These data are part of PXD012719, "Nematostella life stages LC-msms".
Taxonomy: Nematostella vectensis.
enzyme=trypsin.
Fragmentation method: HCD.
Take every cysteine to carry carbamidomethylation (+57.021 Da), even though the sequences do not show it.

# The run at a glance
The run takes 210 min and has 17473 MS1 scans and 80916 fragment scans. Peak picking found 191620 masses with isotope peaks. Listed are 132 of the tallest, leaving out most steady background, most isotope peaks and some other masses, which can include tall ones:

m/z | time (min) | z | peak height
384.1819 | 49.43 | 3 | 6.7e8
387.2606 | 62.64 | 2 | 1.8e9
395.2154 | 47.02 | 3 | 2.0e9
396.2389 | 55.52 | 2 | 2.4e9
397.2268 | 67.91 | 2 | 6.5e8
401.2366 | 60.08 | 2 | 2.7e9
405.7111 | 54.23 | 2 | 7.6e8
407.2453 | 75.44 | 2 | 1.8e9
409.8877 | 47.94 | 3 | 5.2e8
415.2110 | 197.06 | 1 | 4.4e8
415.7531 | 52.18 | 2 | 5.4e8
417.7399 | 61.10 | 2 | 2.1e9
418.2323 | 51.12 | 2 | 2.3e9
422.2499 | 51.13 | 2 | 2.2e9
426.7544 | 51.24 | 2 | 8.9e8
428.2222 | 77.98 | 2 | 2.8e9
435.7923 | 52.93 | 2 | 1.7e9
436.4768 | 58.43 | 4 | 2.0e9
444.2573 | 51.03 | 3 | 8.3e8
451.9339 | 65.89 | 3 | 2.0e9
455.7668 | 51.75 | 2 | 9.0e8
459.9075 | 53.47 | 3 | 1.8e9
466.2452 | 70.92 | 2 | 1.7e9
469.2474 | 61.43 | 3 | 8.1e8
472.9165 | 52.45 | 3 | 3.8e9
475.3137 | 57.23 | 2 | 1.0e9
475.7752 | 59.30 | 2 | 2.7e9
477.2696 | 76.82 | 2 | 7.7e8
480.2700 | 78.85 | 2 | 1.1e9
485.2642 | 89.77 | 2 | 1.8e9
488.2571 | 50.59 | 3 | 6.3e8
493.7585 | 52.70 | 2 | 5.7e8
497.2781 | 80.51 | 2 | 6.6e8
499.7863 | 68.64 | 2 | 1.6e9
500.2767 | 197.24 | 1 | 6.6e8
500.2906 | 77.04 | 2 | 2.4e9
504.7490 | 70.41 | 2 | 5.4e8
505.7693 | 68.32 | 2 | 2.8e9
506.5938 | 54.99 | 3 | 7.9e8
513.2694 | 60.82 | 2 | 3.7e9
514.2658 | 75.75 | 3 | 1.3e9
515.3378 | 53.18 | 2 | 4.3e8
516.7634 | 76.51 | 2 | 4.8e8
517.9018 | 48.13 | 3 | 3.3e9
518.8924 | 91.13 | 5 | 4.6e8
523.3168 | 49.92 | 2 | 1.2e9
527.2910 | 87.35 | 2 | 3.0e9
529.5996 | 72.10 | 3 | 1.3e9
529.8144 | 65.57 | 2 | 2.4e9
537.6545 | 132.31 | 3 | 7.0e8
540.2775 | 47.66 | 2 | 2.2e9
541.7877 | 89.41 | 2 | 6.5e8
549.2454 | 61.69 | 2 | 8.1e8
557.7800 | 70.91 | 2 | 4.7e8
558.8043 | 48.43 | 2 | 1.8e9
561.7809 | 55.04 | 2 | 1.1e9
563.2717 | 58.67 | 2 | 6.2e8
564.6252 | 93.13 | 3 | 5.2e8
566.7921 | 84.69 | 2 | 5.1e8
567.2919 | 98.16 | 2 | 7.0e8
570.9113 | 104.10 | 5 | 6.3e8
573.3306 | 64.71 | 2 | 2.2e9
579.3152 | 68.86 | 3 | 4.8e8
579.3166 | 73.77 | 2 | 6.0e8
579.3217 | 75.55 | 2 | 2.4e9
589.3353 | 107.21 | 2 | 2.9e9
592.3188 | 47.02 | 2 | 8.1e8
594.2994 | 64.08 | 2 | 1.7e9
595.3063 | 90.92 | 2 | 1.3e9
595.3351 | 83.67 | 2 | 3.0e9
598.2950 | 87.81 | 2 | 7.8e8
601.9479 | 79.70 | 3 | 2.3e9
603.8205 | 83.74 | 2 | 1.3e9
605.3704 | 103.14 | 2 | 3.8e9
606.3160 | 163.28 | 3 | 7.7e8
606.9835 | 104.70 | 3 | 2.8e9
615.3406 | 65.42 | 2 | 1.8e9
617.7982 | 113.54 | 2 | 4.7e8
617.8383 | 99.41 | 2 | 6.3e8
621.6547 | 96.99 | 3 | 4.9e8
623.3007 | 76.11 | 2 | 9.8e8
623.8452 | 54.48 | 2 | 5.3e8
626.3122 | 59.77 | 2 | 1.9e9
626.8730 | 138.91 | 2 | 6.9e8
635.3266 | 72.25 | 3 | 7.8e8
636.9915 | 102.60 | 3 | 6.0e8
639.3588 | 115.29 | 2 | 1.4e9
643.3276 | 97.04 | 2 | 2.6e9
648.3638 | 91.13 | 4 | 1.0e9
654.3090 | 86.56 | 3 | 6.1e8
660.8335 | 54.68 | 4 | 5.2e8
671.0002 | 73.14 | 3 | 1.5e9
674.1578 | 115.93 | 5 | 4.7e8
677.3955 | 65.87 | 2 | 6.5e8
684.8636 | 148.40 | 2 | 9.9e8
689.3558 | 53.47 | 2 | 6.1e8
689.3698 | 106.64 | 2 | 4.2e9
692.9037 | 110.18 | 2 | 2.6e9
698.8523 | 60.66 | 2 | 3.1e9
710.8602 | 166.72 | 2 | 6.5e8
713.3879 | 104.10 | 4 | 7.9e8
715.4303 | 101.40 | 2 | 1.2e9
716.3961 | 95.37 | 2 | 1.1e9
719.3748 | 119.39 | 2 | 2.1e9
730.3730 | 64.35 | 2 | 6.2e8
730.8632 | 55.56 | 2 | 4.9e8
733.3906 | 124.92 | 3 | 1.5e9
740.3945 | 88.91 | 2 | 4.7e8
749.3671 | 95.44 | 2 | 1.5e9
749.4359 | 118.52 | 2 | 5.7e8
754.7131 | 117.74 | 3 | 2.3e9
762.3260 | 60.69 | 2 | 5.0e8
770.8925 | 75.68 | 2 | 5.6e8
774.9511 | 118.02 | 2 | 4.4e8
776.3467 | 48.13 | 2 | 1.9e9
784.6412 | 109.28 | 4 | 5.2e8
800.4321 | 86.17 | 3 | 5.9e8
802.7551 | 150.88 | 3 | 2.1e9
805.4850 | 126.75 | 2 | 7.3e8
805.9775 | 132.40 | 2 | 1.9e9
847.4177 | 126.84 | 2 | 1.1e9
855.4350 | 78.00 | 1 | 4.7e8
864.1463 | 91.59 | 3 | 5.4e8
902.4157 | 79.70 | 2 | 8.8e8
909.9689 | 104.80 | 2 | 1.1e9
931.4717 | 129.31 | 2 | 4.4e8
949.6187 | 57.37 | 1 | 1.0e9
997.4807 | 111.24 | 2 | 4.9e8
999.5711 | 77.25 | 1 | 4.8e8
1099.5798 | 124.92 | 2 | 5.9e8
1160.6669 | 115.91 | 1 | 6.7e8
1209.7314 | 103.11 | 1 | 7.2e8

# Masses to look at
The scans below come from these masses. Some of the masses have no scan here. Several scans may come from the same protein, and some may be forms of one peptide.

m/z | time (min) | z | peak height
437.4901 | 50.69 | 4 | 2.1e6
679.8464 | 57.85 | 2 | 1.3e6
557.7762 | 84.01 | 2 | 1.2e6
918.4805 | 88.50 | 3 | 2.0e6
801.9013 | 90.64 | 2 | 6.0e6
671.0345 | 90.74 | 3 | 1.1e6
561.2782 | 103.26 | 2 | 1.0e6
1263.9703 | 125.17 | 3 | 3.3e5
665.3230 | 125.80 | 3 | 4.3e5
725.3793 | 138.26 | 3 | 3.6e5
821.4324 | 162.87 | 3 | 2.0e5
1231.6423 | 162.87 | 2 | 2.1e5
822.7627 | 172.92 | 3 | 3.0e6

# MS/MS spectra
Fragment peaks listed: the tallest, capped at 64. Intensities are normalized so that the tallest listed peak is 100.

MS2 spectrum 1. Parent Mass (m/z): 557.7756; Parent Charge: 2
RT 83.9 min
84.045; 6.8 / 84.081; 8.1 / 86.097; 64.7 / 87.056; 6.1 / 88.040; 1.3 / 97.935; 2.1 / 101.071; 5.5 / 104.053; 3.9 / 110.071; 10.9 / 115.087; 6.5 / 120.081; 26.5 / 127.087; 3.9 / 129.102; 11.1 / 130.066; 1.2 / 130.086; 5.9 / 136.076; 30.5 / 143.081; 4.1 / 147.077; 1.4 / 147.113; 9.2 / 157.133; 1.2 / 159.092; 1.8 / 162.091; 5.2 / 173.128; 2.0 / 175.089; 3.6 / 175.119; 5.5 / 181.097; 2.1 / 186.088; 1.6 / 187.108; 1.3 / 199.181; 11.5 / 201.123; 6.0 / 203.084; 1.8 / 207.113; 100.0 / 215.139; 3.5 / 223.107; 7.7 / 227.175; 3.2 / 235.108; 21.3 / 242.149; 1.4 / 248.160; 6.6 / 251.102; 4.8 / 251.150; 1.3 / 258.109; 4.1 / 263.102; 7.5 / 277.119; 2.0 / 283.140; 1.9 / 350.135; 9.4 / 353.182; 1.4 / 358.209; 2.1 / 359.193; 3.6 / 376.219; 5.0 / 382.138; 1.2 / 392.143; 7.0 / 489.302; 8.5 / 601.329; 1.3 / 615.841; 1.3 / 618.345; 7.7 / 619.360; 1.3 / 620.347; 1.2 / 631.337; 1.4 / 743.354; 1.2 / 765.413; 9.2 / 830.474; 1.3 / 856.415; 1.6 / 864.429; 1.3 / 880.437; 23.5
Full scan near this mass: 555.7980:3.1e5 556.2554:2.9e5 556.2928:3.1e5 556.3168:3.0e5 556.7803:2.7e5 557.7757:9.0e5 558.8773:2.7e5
What each peak is: a2 = 207.113; Imm-L/I = 86.097; Imm-F = 120.081; y7 = 880.437; b2 = 235.108; y1-H2O = 129.102; b3 = 350.135; y1 = 147.113; y6 = 765.413; y4 = 489.302; Imm-K-NH3 = 84.081; y5 = 618.345; int(FD) = 263.102; int(DFE) = 392.143; Imm-E-H2O = 84.045; y2 = 248.160; y1-NH3 = 130.086; Imm-Q = 101.071; y3 = 376.219; y3-NH3 = 359.193; y3-H2O = 358.209; int(FE) = 277.119; int(LQ) = 242.149; Imm-D = 88.040
What it could be:
1. SFDFELQTK (near certain)
Protein: FACT complex subunit SSRP1 (NEMVEDRAFT_v1g110962, A7SAG6)

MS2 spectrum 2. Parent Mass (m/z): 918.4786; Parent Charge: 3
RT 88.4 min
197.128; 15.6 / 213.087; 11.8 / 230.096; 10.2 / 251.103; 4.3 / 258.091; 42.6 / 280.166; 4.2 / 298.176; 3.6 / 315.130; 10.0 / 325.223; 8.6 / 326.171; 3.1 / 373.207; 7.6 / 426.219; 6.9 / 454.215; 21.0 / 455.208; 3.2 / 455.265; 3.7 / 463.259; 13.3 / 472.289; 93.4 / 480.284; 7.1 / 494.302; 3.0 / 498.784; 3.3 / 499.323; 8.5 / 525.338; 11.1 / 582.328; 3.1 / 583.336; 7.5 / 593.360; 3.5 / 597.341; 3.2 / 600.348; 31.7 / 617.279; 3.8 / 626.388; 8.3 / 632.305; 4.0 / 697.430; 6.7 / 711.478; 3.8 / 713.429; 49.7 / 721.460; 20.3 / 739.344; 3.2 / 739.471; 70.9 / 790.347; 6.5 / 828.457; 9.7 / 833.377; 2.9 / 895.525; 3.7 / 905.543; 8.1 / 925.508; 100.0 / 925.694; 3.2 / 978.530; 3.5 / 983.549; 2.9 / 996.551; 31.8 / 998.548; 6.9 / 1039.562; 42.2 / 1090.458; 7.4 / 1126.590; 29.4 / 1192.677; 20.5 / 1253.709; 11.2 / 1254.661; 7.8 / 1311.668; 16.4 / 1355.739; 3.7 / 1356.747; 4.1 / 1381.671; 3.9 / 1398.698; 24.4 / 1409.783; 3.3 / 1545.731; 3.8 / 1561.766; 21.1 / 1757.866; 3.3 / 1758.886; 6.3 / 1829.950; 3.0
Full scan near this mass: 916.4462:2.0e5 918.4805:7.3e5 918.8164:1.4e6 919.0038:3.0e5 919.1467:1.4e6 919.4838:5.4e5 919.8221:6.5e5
What each peak is: y8 = 925.508; y4 = 472.289; b7 = 739.471; y6 = 713.429; int(PC) = 258.091; y9 = 1039.562; b9 = 996.551; y5 = 600.348; y10 = 1126.590; y13 = 1398.698; y14 = 1561.766; int(PCPV) = 454.215; b11 = 1192.677; b7-H2O = 721.460; y12 = 1311.668; int(PV) = 197.128; y8^2 = 463.259; int(PD) = 213.087; b5 = 525.338; int(PC-CO) = 230.096; y7 = 828.457; b3 = 325.223; b6 = 626.388; int(YS) = 251.103; int(PVT-H2O) = 280.166; b12 iso1 = 1356.747; int(PVYSGQ) = 632.305; y13-NH3 = 1381.671; a7 = 711.478; int(PCPVY) = 617.279; y4-NH3 = 455.265; b12 = 1355.739; int(PVT) = 298.176; y16 = 1757.866; b9^2 = 498.784; int(PDI) = 326.171
What it could be:
1. KPVTVTIPCPVYSGQSNPDIQPSLR (near certain)
Protein: ZU5 domain-containing protein (NEMVEDRAFT_v1g92223, A7RSW5)

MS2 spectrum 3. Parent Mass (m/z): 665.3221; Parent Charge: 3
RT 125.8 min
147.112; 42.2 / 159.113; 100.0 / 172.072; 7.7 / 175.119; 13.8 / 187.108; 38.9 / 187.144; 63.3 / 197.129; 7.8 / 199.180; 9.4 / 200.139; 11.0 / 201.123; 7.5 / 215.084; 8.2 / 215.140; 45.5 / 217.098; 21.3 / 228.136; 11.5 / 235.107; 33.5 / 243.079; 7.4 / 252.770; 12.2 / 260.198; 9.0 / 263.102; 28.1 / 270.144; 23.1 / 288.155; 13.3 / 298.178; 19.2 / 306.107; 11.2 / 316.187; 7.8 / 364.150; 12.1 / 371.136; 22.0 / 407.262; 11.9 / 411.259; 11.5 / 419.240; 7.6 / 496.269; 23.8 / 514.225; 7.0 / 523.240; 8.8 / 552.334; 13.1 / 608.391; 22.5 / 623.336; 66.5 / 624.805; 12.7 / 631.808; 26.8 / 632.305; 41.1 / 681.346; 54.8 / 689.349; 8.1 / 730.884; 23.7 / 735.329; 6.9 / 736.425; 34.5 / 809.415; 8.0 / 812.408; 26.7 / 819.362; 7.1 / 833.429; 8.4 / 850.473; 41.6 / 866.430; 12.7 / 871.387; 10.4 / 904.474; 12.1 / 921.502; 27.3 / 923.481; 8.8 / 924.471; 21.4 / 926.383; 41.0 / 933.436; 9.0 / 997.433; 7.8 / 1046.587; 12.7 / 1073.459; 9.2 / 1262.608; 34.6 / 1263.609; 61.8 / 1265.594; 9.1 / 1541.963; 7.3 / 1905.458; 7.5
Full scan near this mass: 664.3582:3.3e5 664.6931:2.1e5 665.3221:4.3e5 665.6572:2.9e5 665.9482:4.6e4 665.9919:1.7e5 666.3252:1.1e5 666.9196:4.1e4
What each peak is: y5 = 623.336; y1 = 147.112; y7 = 850.473; b8 = 926.383; y6 = 736.425; a2 = 235.107; b2 = 263.102; y8 = 921.502; y15^2 = 866.430; int(SEF) = 364.150; y8-NH3 = 904.474; y3 = 407.262; b9 = 1073.459; y2 = 260.198; y7-NH3 = 833.429
What it could be:
1. FDGFKESDFANLSEFLK (near certain)
Protein: FACT complex subunit SSRP1 (NEMVEDRAFT_v1g110962, A7SAG6)

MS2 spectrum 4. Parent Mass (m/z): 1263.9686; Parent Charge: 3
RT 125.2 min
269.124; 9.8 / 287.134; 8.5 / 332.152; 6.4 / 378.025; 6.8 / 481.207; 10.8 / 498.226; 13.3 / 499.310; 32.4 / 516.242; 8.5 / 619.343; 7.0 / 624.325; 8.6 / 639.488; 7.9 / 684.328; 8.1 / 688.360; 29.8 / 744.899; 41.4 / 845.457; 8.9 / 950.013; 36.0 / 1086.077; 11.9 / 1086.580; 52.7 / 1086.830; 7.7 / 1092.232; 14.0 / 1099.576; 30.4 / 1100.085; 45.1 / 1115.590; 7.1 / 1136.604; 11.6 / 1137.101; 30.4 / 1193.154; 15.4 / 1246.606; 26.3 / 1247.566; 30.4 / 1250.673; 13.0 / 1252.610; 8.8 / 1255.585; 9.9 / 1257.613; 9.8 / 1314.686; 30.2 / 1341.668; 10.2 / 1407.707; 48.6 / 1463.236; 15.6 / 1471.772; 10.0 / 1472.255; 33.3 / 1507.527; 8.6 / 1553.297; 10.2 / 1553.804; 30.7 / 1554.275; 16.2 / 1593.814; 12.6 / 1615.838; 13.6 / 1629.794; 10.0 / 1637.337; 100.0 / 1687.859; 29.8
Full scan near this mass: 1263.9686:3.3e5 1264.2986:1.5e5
What each peak is: y30^2 = 1637.337; y21^2 iso1 = 1086.580; y26^2 = 1407.707; y14^2 = 744.899; y18^2 = 950.013; y4 = 499.310; y28^2 iso1 = 1553.804; y22^2 iso1 = 1137.101; y25^2 = 1314.686; y13^2 = 688.360; y31^2 = 1687.859; y27-NH3^2 = 1463.236; y23^2 = 1193.154; b6-H2O = 498.226; y24^2 = 1250.673; y21^2 = 1086.077; y22^2 = 1136.604; y28^2 = 1553.297; y27^2 = 1471.772; precursor-H2O^3 = 1257.613; b4-H2O = 269.124; y11^2 = 624.325; b4 = 287.134; b6 = 516.242; b8 = 684.328; y10-H2O = 1115.590
What it could be:
1. AGSAQTPAYQWQDITGNTPLTVIGANASFTIDRPAR with an M+1 precursor (very likely)
Protein: ZU5 domain-containing protein (NEMVEDRAFT_v1g92223, A7RSW5)

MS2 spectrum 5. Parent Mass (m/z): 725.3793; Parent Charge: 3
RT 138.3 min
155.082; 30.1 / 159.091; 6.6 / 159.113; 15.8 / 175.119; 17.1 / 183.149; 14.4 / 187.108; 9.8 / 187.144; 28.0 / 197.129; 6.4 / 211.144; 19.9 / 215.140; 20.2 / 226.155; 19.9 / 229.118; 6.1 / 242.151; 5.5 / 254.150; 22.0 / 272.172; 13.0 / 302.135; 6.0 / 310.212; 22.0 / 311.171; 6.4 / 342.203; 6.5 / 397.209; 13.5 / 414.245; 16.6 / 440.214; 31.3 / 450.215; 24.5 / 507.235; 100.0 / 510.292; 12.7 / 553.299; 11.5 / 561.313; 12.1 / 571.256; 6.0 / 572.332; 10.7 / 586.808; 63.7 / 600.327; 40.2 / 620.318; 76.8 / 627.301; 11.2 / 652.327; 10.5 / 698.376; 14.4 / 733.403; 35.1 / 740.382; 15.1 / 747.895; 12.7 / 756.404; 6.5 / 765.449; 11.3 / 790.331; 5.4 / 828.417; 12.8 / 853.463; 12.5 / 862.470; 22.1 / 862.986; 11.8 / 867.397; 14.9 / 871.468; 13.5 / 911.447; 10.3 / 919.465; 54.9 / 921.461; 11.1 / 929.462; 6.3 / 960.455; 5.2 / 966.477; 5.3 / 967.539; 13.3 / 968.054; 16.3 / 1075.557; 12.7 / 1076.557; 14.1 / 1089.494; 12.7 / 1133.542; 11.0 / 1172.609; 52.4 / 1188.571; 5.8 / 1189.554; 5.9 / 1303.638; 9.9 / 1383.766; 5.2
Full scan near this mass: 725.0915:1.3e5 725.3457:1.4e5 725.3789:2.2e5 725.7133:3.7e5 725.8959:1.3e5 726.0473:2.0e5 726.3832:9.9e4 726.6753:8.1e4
What each peak is: y5 = 507.235; y6 = 620.318; y12^2 = 586.808; y9 = 919.465; y12 = 1172.609; y7 = 733.403; int(PGVGE) = 440.214; int(PG) = 155.082; a2 = 187.144; y4 = 450.215; int(PGV) = 254.150; b2 = 215.140; y1 = 175.119; int(SV-CO) = 159.113; b7-H2O = 740.382; y11 iso1 = 1076.557; b8 = 871.468; y11 = 1075.557; b8-H2O = 853.463; int(PGVGEI) = 553.299; b6-H2O = 627.301; y13^2 = 652.327; y13 = 1303.638; int(SV) = 187.108; int(DLL) = 342.203; y15-H2O^2 = 756.404; int(PGVG) = 311.171; b2-H2O = 197.129; int(DL) = 229.118; int(SVD) = 302.135
What it could be:
1. LTESVDLLMPGVGEIIGGSMR (near certain)
Protein: Asparagine--tRNA ligase, cytoplasmic (NEMVEDRAFT_v1g184858, A7S2H8)

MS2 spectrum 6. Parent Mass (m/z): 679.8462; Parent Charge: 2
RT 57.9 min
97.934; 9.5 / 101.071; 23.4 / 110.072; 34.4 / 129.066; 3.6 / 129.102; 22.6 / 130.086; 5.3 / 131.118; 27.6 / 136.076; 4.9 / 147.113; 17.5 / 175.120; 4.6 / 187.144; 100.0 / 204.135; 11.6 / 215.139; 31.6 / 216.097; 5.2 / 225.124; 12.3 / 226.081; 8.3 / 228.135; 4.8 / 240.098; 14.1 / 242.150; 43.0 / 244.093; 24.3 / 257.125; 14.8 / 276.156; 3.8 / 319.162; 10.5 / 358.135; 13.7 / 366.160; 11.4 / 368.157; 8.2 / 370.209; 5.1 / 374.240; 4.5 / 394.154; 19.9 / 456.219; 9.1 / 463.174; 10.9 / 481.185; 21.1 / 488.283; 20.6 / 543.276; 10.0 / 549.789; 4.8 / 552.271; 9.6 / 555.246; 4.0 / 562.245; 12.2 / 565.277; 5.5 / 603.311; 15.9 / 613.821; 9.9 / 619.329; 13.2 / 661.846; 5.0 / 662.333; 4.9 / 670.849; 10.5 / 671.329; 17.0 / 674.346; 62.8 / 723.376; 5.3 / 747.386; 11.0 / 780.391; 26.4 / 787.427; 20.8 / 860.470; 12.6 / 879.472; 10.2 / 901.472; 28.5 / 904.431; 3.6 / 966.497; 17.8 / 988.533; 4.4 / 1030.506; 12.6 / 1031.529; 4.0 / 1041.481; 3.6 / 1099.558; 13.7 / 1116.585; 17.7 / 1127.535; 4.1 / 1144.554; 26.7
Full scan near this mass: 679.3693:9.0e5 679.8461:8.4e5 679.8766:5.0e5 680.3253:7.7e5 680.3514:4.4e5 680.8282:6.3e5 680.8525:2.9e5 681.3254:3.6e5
What each peak is: a2 = 187.144; y7 = 674.346; b2 = 215.139; y9 = 901.472; y11 = 1144.554; y1-H2O = 129.102; y8 = 787.427; y5 = 488.283; y1 = 147.113; precursor-NH3^2 = 671.329; y6 = 603.311; int(NEN) = 358.135; y10 = 1030.506; precursor-H2O^2 = 670.849; y1-NH3 = 130.086; int(GGI) = 228.135; y4 = 374.240; y11-NH3 = 1127.535; b5-NH3 = 555.246
What it could be:
1. TLNENIADNGGIK (near certain)
Protein: Uncharacterized protein (NEMVEDRAFT_v1g116629, A7SFL4)

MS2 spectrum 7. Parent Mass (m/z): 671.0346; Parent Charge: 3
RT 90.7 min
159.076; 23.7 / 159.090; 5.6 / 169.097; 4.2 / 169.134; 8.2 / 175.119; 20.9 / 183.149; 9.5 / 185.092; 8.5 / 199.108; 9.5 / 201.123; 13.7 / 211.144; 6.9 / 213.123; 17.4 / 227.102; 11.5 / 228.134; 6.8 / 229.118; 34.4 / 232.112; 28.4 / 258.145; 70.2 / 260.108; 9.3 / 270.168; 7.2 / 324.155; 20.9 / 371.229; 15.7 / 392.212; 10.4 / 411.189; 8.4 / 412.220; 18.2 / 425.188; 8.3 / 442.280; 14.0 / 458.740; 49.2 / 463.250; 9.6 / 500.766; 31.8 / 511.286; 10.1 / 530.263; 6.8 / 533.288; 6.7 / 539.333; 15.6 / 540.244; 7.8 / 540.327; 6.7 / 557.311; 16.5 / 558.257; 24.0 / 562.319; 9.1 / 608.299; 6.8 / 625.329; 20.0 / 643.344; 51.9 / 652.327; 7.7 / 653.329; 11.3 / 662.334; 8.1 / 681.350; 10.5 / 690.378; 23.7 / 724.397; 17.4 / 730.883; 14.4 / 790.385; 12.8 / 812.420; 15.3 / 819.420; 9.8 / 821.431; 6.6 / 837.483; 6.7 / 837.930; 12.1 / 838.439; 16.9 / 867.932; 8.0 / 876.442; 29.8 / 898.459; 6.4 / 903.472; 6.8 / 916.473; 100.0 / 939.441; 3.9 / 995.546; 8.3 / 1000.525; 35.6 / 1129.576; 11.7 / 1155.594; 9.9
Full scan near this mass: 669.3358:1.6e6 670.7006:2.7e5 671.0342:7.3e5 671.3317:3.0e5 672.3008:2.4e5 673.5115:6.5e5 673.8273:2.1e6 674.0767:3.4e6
What each peak is: y10 = 916.473; b3 = 258.145; y10^2 = 458.740; b2 = 159.076; y8 = 690.378; int(PSVQVN) = 625.329; int(PSVQ) = 412.220; b4 = 371.229; y12 = 1129.576; y4 = 392.212; int(PSVQV) = 511.286; y9 = 819.420; y5 = 463.250; y6 = 562.319; b10 = 995.546; int(GAV) = 228.134; y10-H2O = 898.459
What it could be:
1. SAVLPSVQVNVPEGAVASGTK with an M+1 precursor (near certain)
Protein: ZU5 domain-containing protein (NEMVEDRAFT_v1g92223, A7RSW5)

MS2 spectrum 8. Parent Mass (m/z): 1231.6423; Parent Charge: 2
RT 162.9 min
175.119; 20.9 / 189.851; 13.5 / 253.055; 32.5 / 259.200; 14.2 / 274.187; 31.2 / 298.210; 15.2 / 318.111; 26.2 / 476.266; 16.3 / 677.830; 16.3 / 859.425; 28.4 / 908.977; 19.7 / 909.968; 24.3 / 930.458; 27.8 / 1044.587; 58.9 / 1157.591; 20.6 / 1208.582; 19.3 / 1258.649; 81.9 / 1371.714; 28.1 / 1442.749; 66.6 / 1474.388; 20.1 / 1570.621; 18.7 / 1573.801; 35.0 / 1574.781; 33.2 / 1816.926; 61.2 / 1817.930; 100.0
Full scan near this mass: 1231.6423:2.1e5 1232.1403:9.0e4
What each peak is: y11 = 1258.649; y13 = 1442.749; y14 = 1573.801; y2 = 274.187; y7 = 859.425; y12 = 1371.714; y8 = 930.458; y1 = 175.119; y10 = 1157.591
What it could be:
1. GLLQYEALMALTNLAQLNDDVR with an M+1 precursor (very likely)
Protein: Protein unc-45 homolog B (NEMVEDRAFT_v1g146974, A7T5P6)

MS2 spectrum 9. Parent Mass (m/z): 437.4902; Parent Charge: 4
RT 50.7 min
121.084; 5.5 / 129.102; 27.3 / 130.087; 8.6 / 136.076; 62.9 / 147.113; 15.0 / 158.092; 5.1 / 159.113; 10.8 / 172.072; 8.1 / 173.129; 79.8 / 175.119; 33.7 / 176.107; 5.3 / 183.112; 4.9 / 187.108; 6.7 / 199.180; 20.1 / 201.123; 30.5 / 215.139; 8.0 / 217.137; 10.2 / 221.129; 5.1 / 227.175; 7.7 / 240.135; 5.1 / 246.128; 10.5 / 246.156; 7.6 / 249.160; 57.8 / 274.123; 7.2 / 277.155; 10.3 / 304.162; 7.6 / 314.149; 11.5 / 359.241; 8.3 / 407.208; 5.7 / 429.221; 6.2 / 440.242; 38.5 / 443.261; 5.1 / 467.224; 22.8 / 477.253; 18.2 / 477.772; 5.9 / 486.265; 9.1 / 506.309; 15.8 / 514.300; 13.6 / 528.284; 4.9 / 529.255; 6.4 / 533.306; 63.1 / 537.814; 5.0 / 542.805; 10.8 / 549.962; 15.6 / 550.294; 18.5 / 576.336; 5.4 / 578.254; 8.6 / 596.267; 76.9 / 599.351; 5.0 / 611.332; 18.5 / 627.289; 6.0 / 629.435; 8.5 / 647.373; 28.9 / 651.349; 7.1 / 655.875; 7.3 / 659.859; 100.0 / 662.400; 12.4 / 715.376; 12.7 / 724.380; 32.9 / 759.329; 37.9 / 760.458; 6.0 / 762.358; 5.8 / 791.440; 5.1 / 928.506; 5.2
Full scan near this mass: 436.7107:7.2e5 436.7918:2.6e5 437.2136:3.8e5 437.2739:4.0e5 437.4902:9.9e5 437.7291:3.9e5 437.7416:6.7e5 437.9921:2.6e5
What each peak is: y11^2 = 659.859; y11^3 = 440.242; y1 = 175.119; y12^2 = 724.380; y10^2 = 611.332; y14^3 iso1 = 550.294; y4 = 506.309; y14^3 = 549.962; y12-H2O^2 = 715.376; y6 = 662.400; a2 = 159.113; y9^2 = 542.805; y3 = 359.241; y2 = 246.156; y11-NH3^2 = 651.349; b2 = 187.108; y8 = 928.506; y1-NH3 = 158.092; y7 = 791.440
What it could be:
1. VSIEPHRHEGVFIAR (near certain)
Protein: rRNA 2'-O-methyltransferase fibrillarin (NEMVEDRAFT_v1g186929, A7S8G2)

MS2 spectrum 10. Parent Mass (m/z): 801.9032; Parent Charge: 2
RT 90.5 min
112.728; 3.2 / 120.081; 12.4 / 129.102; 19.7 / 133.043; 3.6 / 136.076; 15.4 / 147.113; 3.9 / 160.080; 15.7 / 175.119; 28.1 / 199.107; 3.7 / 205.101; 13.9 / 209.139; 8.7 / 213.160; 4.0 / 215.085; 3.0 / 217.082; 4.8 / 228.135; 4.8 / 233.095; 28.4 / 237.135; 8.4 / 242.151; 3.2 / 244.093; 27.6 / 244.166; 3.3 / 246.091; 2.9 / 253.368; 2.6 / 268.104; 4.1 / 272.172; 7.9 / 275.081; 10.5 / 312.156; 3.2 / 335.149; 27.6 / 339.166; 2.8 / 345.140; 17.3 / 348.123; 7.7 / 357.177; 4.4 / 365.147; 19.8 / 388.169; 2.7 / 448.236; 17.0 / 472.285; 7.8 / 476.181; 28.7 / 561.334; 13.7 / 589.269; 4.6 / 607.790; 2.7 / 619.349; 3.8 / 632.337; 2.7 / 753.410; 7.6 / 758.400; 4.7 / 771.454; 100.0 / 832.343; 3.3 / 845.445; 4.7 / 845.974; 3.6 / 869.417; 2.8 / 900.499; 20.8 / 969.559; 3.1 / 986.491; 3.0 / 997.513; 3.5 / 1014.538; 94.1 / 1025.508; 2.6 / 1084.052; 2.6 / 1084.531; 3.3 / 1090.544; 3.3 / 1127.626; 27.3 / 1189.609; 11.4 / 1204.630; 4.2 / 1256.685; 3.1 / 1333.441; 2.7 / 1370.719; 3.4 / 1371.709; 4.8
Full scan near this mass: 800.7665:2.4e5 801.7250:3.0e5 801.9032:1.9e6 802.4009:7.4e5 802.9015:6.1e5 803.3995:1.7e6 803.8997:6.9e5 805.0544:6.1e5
What each peak is: y6 = 771.454; y8 = 1014.538; b4 = 476.181; b2 = 233.095; y1 = 175.119; int(DQ) = 244.093; y2 = 335.149; y9 = 1127.626; y7 = 900.499; int(TDQ) = 345.140; y3 = 448.236; a2 = 205.101; b3 = 348.123; int(IN) = 228.135; int(TD) = 217.082; b5 = 589.269; int(DQI) = 357.177; Imm-C(cam) = 133.043; y8-NH3 = 997.513; y11 = 1370.719; b7 = 832.343; int(QI) = 242.151; b2-H2O = 215.085
What it could be:
1. MTDQINEPILLCR (near certain)
Protein: Asparagine--tRNA ligase, cytoplasmic (NEMVEDRAFT_v1g184858, A7S2H8)

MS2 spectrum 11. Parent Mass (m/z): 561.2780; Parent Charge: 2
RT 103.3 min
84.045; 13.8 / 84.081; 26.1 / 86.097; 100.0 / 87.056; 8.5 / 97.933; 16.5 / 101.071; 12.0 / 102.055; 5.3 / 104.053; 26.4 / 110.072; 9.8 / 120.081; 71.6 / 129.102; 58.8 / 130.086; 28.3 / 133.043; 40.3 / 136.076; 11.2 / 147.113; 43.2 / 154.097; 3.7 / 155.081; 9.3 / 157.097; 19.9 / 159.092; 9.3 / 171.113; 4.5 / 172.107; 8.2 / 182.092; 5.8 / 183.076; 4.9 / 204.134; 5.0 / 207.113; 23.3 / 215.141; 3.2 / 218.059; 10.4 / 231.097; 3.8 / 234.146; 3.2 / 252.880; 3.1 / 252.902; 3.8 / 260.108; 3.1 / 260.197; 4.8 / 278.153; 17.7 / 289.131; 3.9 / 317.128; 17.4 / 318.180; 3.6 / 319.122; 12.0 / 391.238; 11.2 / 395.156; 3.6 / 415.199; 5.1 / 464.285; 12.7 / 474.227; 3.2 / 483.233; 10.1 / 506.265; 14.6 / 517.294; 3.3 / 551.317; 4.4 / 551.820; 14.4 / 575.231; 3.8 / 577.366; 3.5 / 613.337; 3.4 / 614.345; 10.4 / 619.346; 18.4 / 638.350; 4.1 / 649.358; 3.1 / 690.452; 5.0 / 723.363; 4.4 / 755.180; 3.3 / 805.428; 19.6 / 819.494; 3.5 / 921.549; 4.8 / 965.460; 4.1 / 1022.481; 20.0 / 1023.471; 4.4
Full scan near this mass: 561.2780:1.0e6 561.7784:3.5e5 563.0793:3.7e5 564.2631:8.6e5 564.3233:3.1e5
What each peak is: Imm-L/I = 86.097; a2 = 129.102; y1 = 147.113; Imm-C(cam) = 133.043; y1-NH3 = 130.086; Imm-M = 104.053; Imm-K-NH3 = 84.081; y8 = 1022.481; b2 = 157.097; y6 = 805.428; y5 = 619.346; y2 = 278.153; b3 = 317.128; y4 = 506.265; y3 = 391.238; int(GC) = 218.059; y7^2 = 483.233; Imm-W = 159.092; int(WLD) = 415.199; y7 = 965.460; a3 = 289.131; int(CWLD) = 575.231; y7-H2O^2 = 474.227
What it could be:
1. VGCWLDIMK (near certain)
Protein: Protein unc-45 homolog B (NEMVEDRAFT_v1g146974, A7T5P6)

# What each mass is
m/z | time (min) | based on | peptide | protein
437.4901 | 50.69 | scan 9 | VSIEPHRHEGVFIAR | rRNA 2'-O-methyltransferase fibrillarin (A7S8G2)
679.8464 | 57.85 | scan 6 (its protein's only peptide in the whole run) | TLNENIADNGGIK | Uncharacterized protein (A7SFL4) (rests on one peptide)
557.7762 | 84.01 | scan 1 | SFDFELQTK | FACT complex subunit SSRP1 (A7SAG6)
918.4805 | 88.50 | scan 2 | KPVTVTIPCPVYSGQSNPDIQPSLR | ZU5 domain-containing protein (A7RSW5)
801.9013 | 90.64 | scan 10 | MTDQINEPILLCR | Asparagine--tRNA ligase, cytoplasmic (A7S2H8)
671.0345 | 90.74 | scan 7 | SAVLPSVQVNVPEGAVASGTK with an M+1 precursor | ZU5 domain-containing protein (A7RSW5)
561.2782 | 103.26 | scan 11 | VGCWLDIMK | Protein unc-45 homolog B (A7T5P6)
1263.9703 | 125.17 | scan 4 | AGSAQTPAYQWQDITGNTPLTVIGANASFTIDRPAR with an M+1 precursor | ZU5 domain-containing protein (A7RSW5)
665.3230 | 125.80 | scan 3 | FDGFKESDFANLSEFLK | FACT complex subunit SSRP1 (A7SAG6)
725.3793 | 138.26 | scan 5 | LTESVDLLMPGVGEIIGGSMR | Asparagine--tRNA ligase, cytoplasmic (A7S2H8)
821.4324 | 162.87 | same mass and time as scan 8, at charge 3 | GLLQYEALMALTNLAQLNDDVR with an M+1 precursor | Protein unc-45 homolog B (A7T5P6)
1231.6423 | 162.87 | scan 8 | GLLQYEALMALTNLAQLNDDVR with an M+1 precursor | Protein unc-45 homolog B (A7T5P6)
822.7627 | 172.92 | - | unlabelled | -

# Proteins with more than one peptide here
- Scans 1 and 3: 2 peptides of FACT complex subunit SSRP1 (NEMVEDRAFT_v1g110962, A7SAG6). These scans cover residues 67-83 and 382-390 of its 451 residues.
- Scans 2, 4 and 7: 3 peptides of ZU5 domain-containing protein (NEMVEDRAFT_v1g92223, A7RSW5). These scans cover residues 194-214, 250-274 and 285-320 of its 437 residues.
- Scans 5 and 10: 2 peptides of Asparagine--tRNA ligase, cytoplasmic (NEMVEDRAFT_v1g184858, A7S2H8). These scans cover residues 443-455 and 474-494 of its 564 residues.
- Scans 8 and 11: 2 peptides of Protein unc-45 homolog B (NEMVEDRAFT_v1g146974, A7T5P6). These scans cover residues 1-22 and 114-122 of its 199 residues.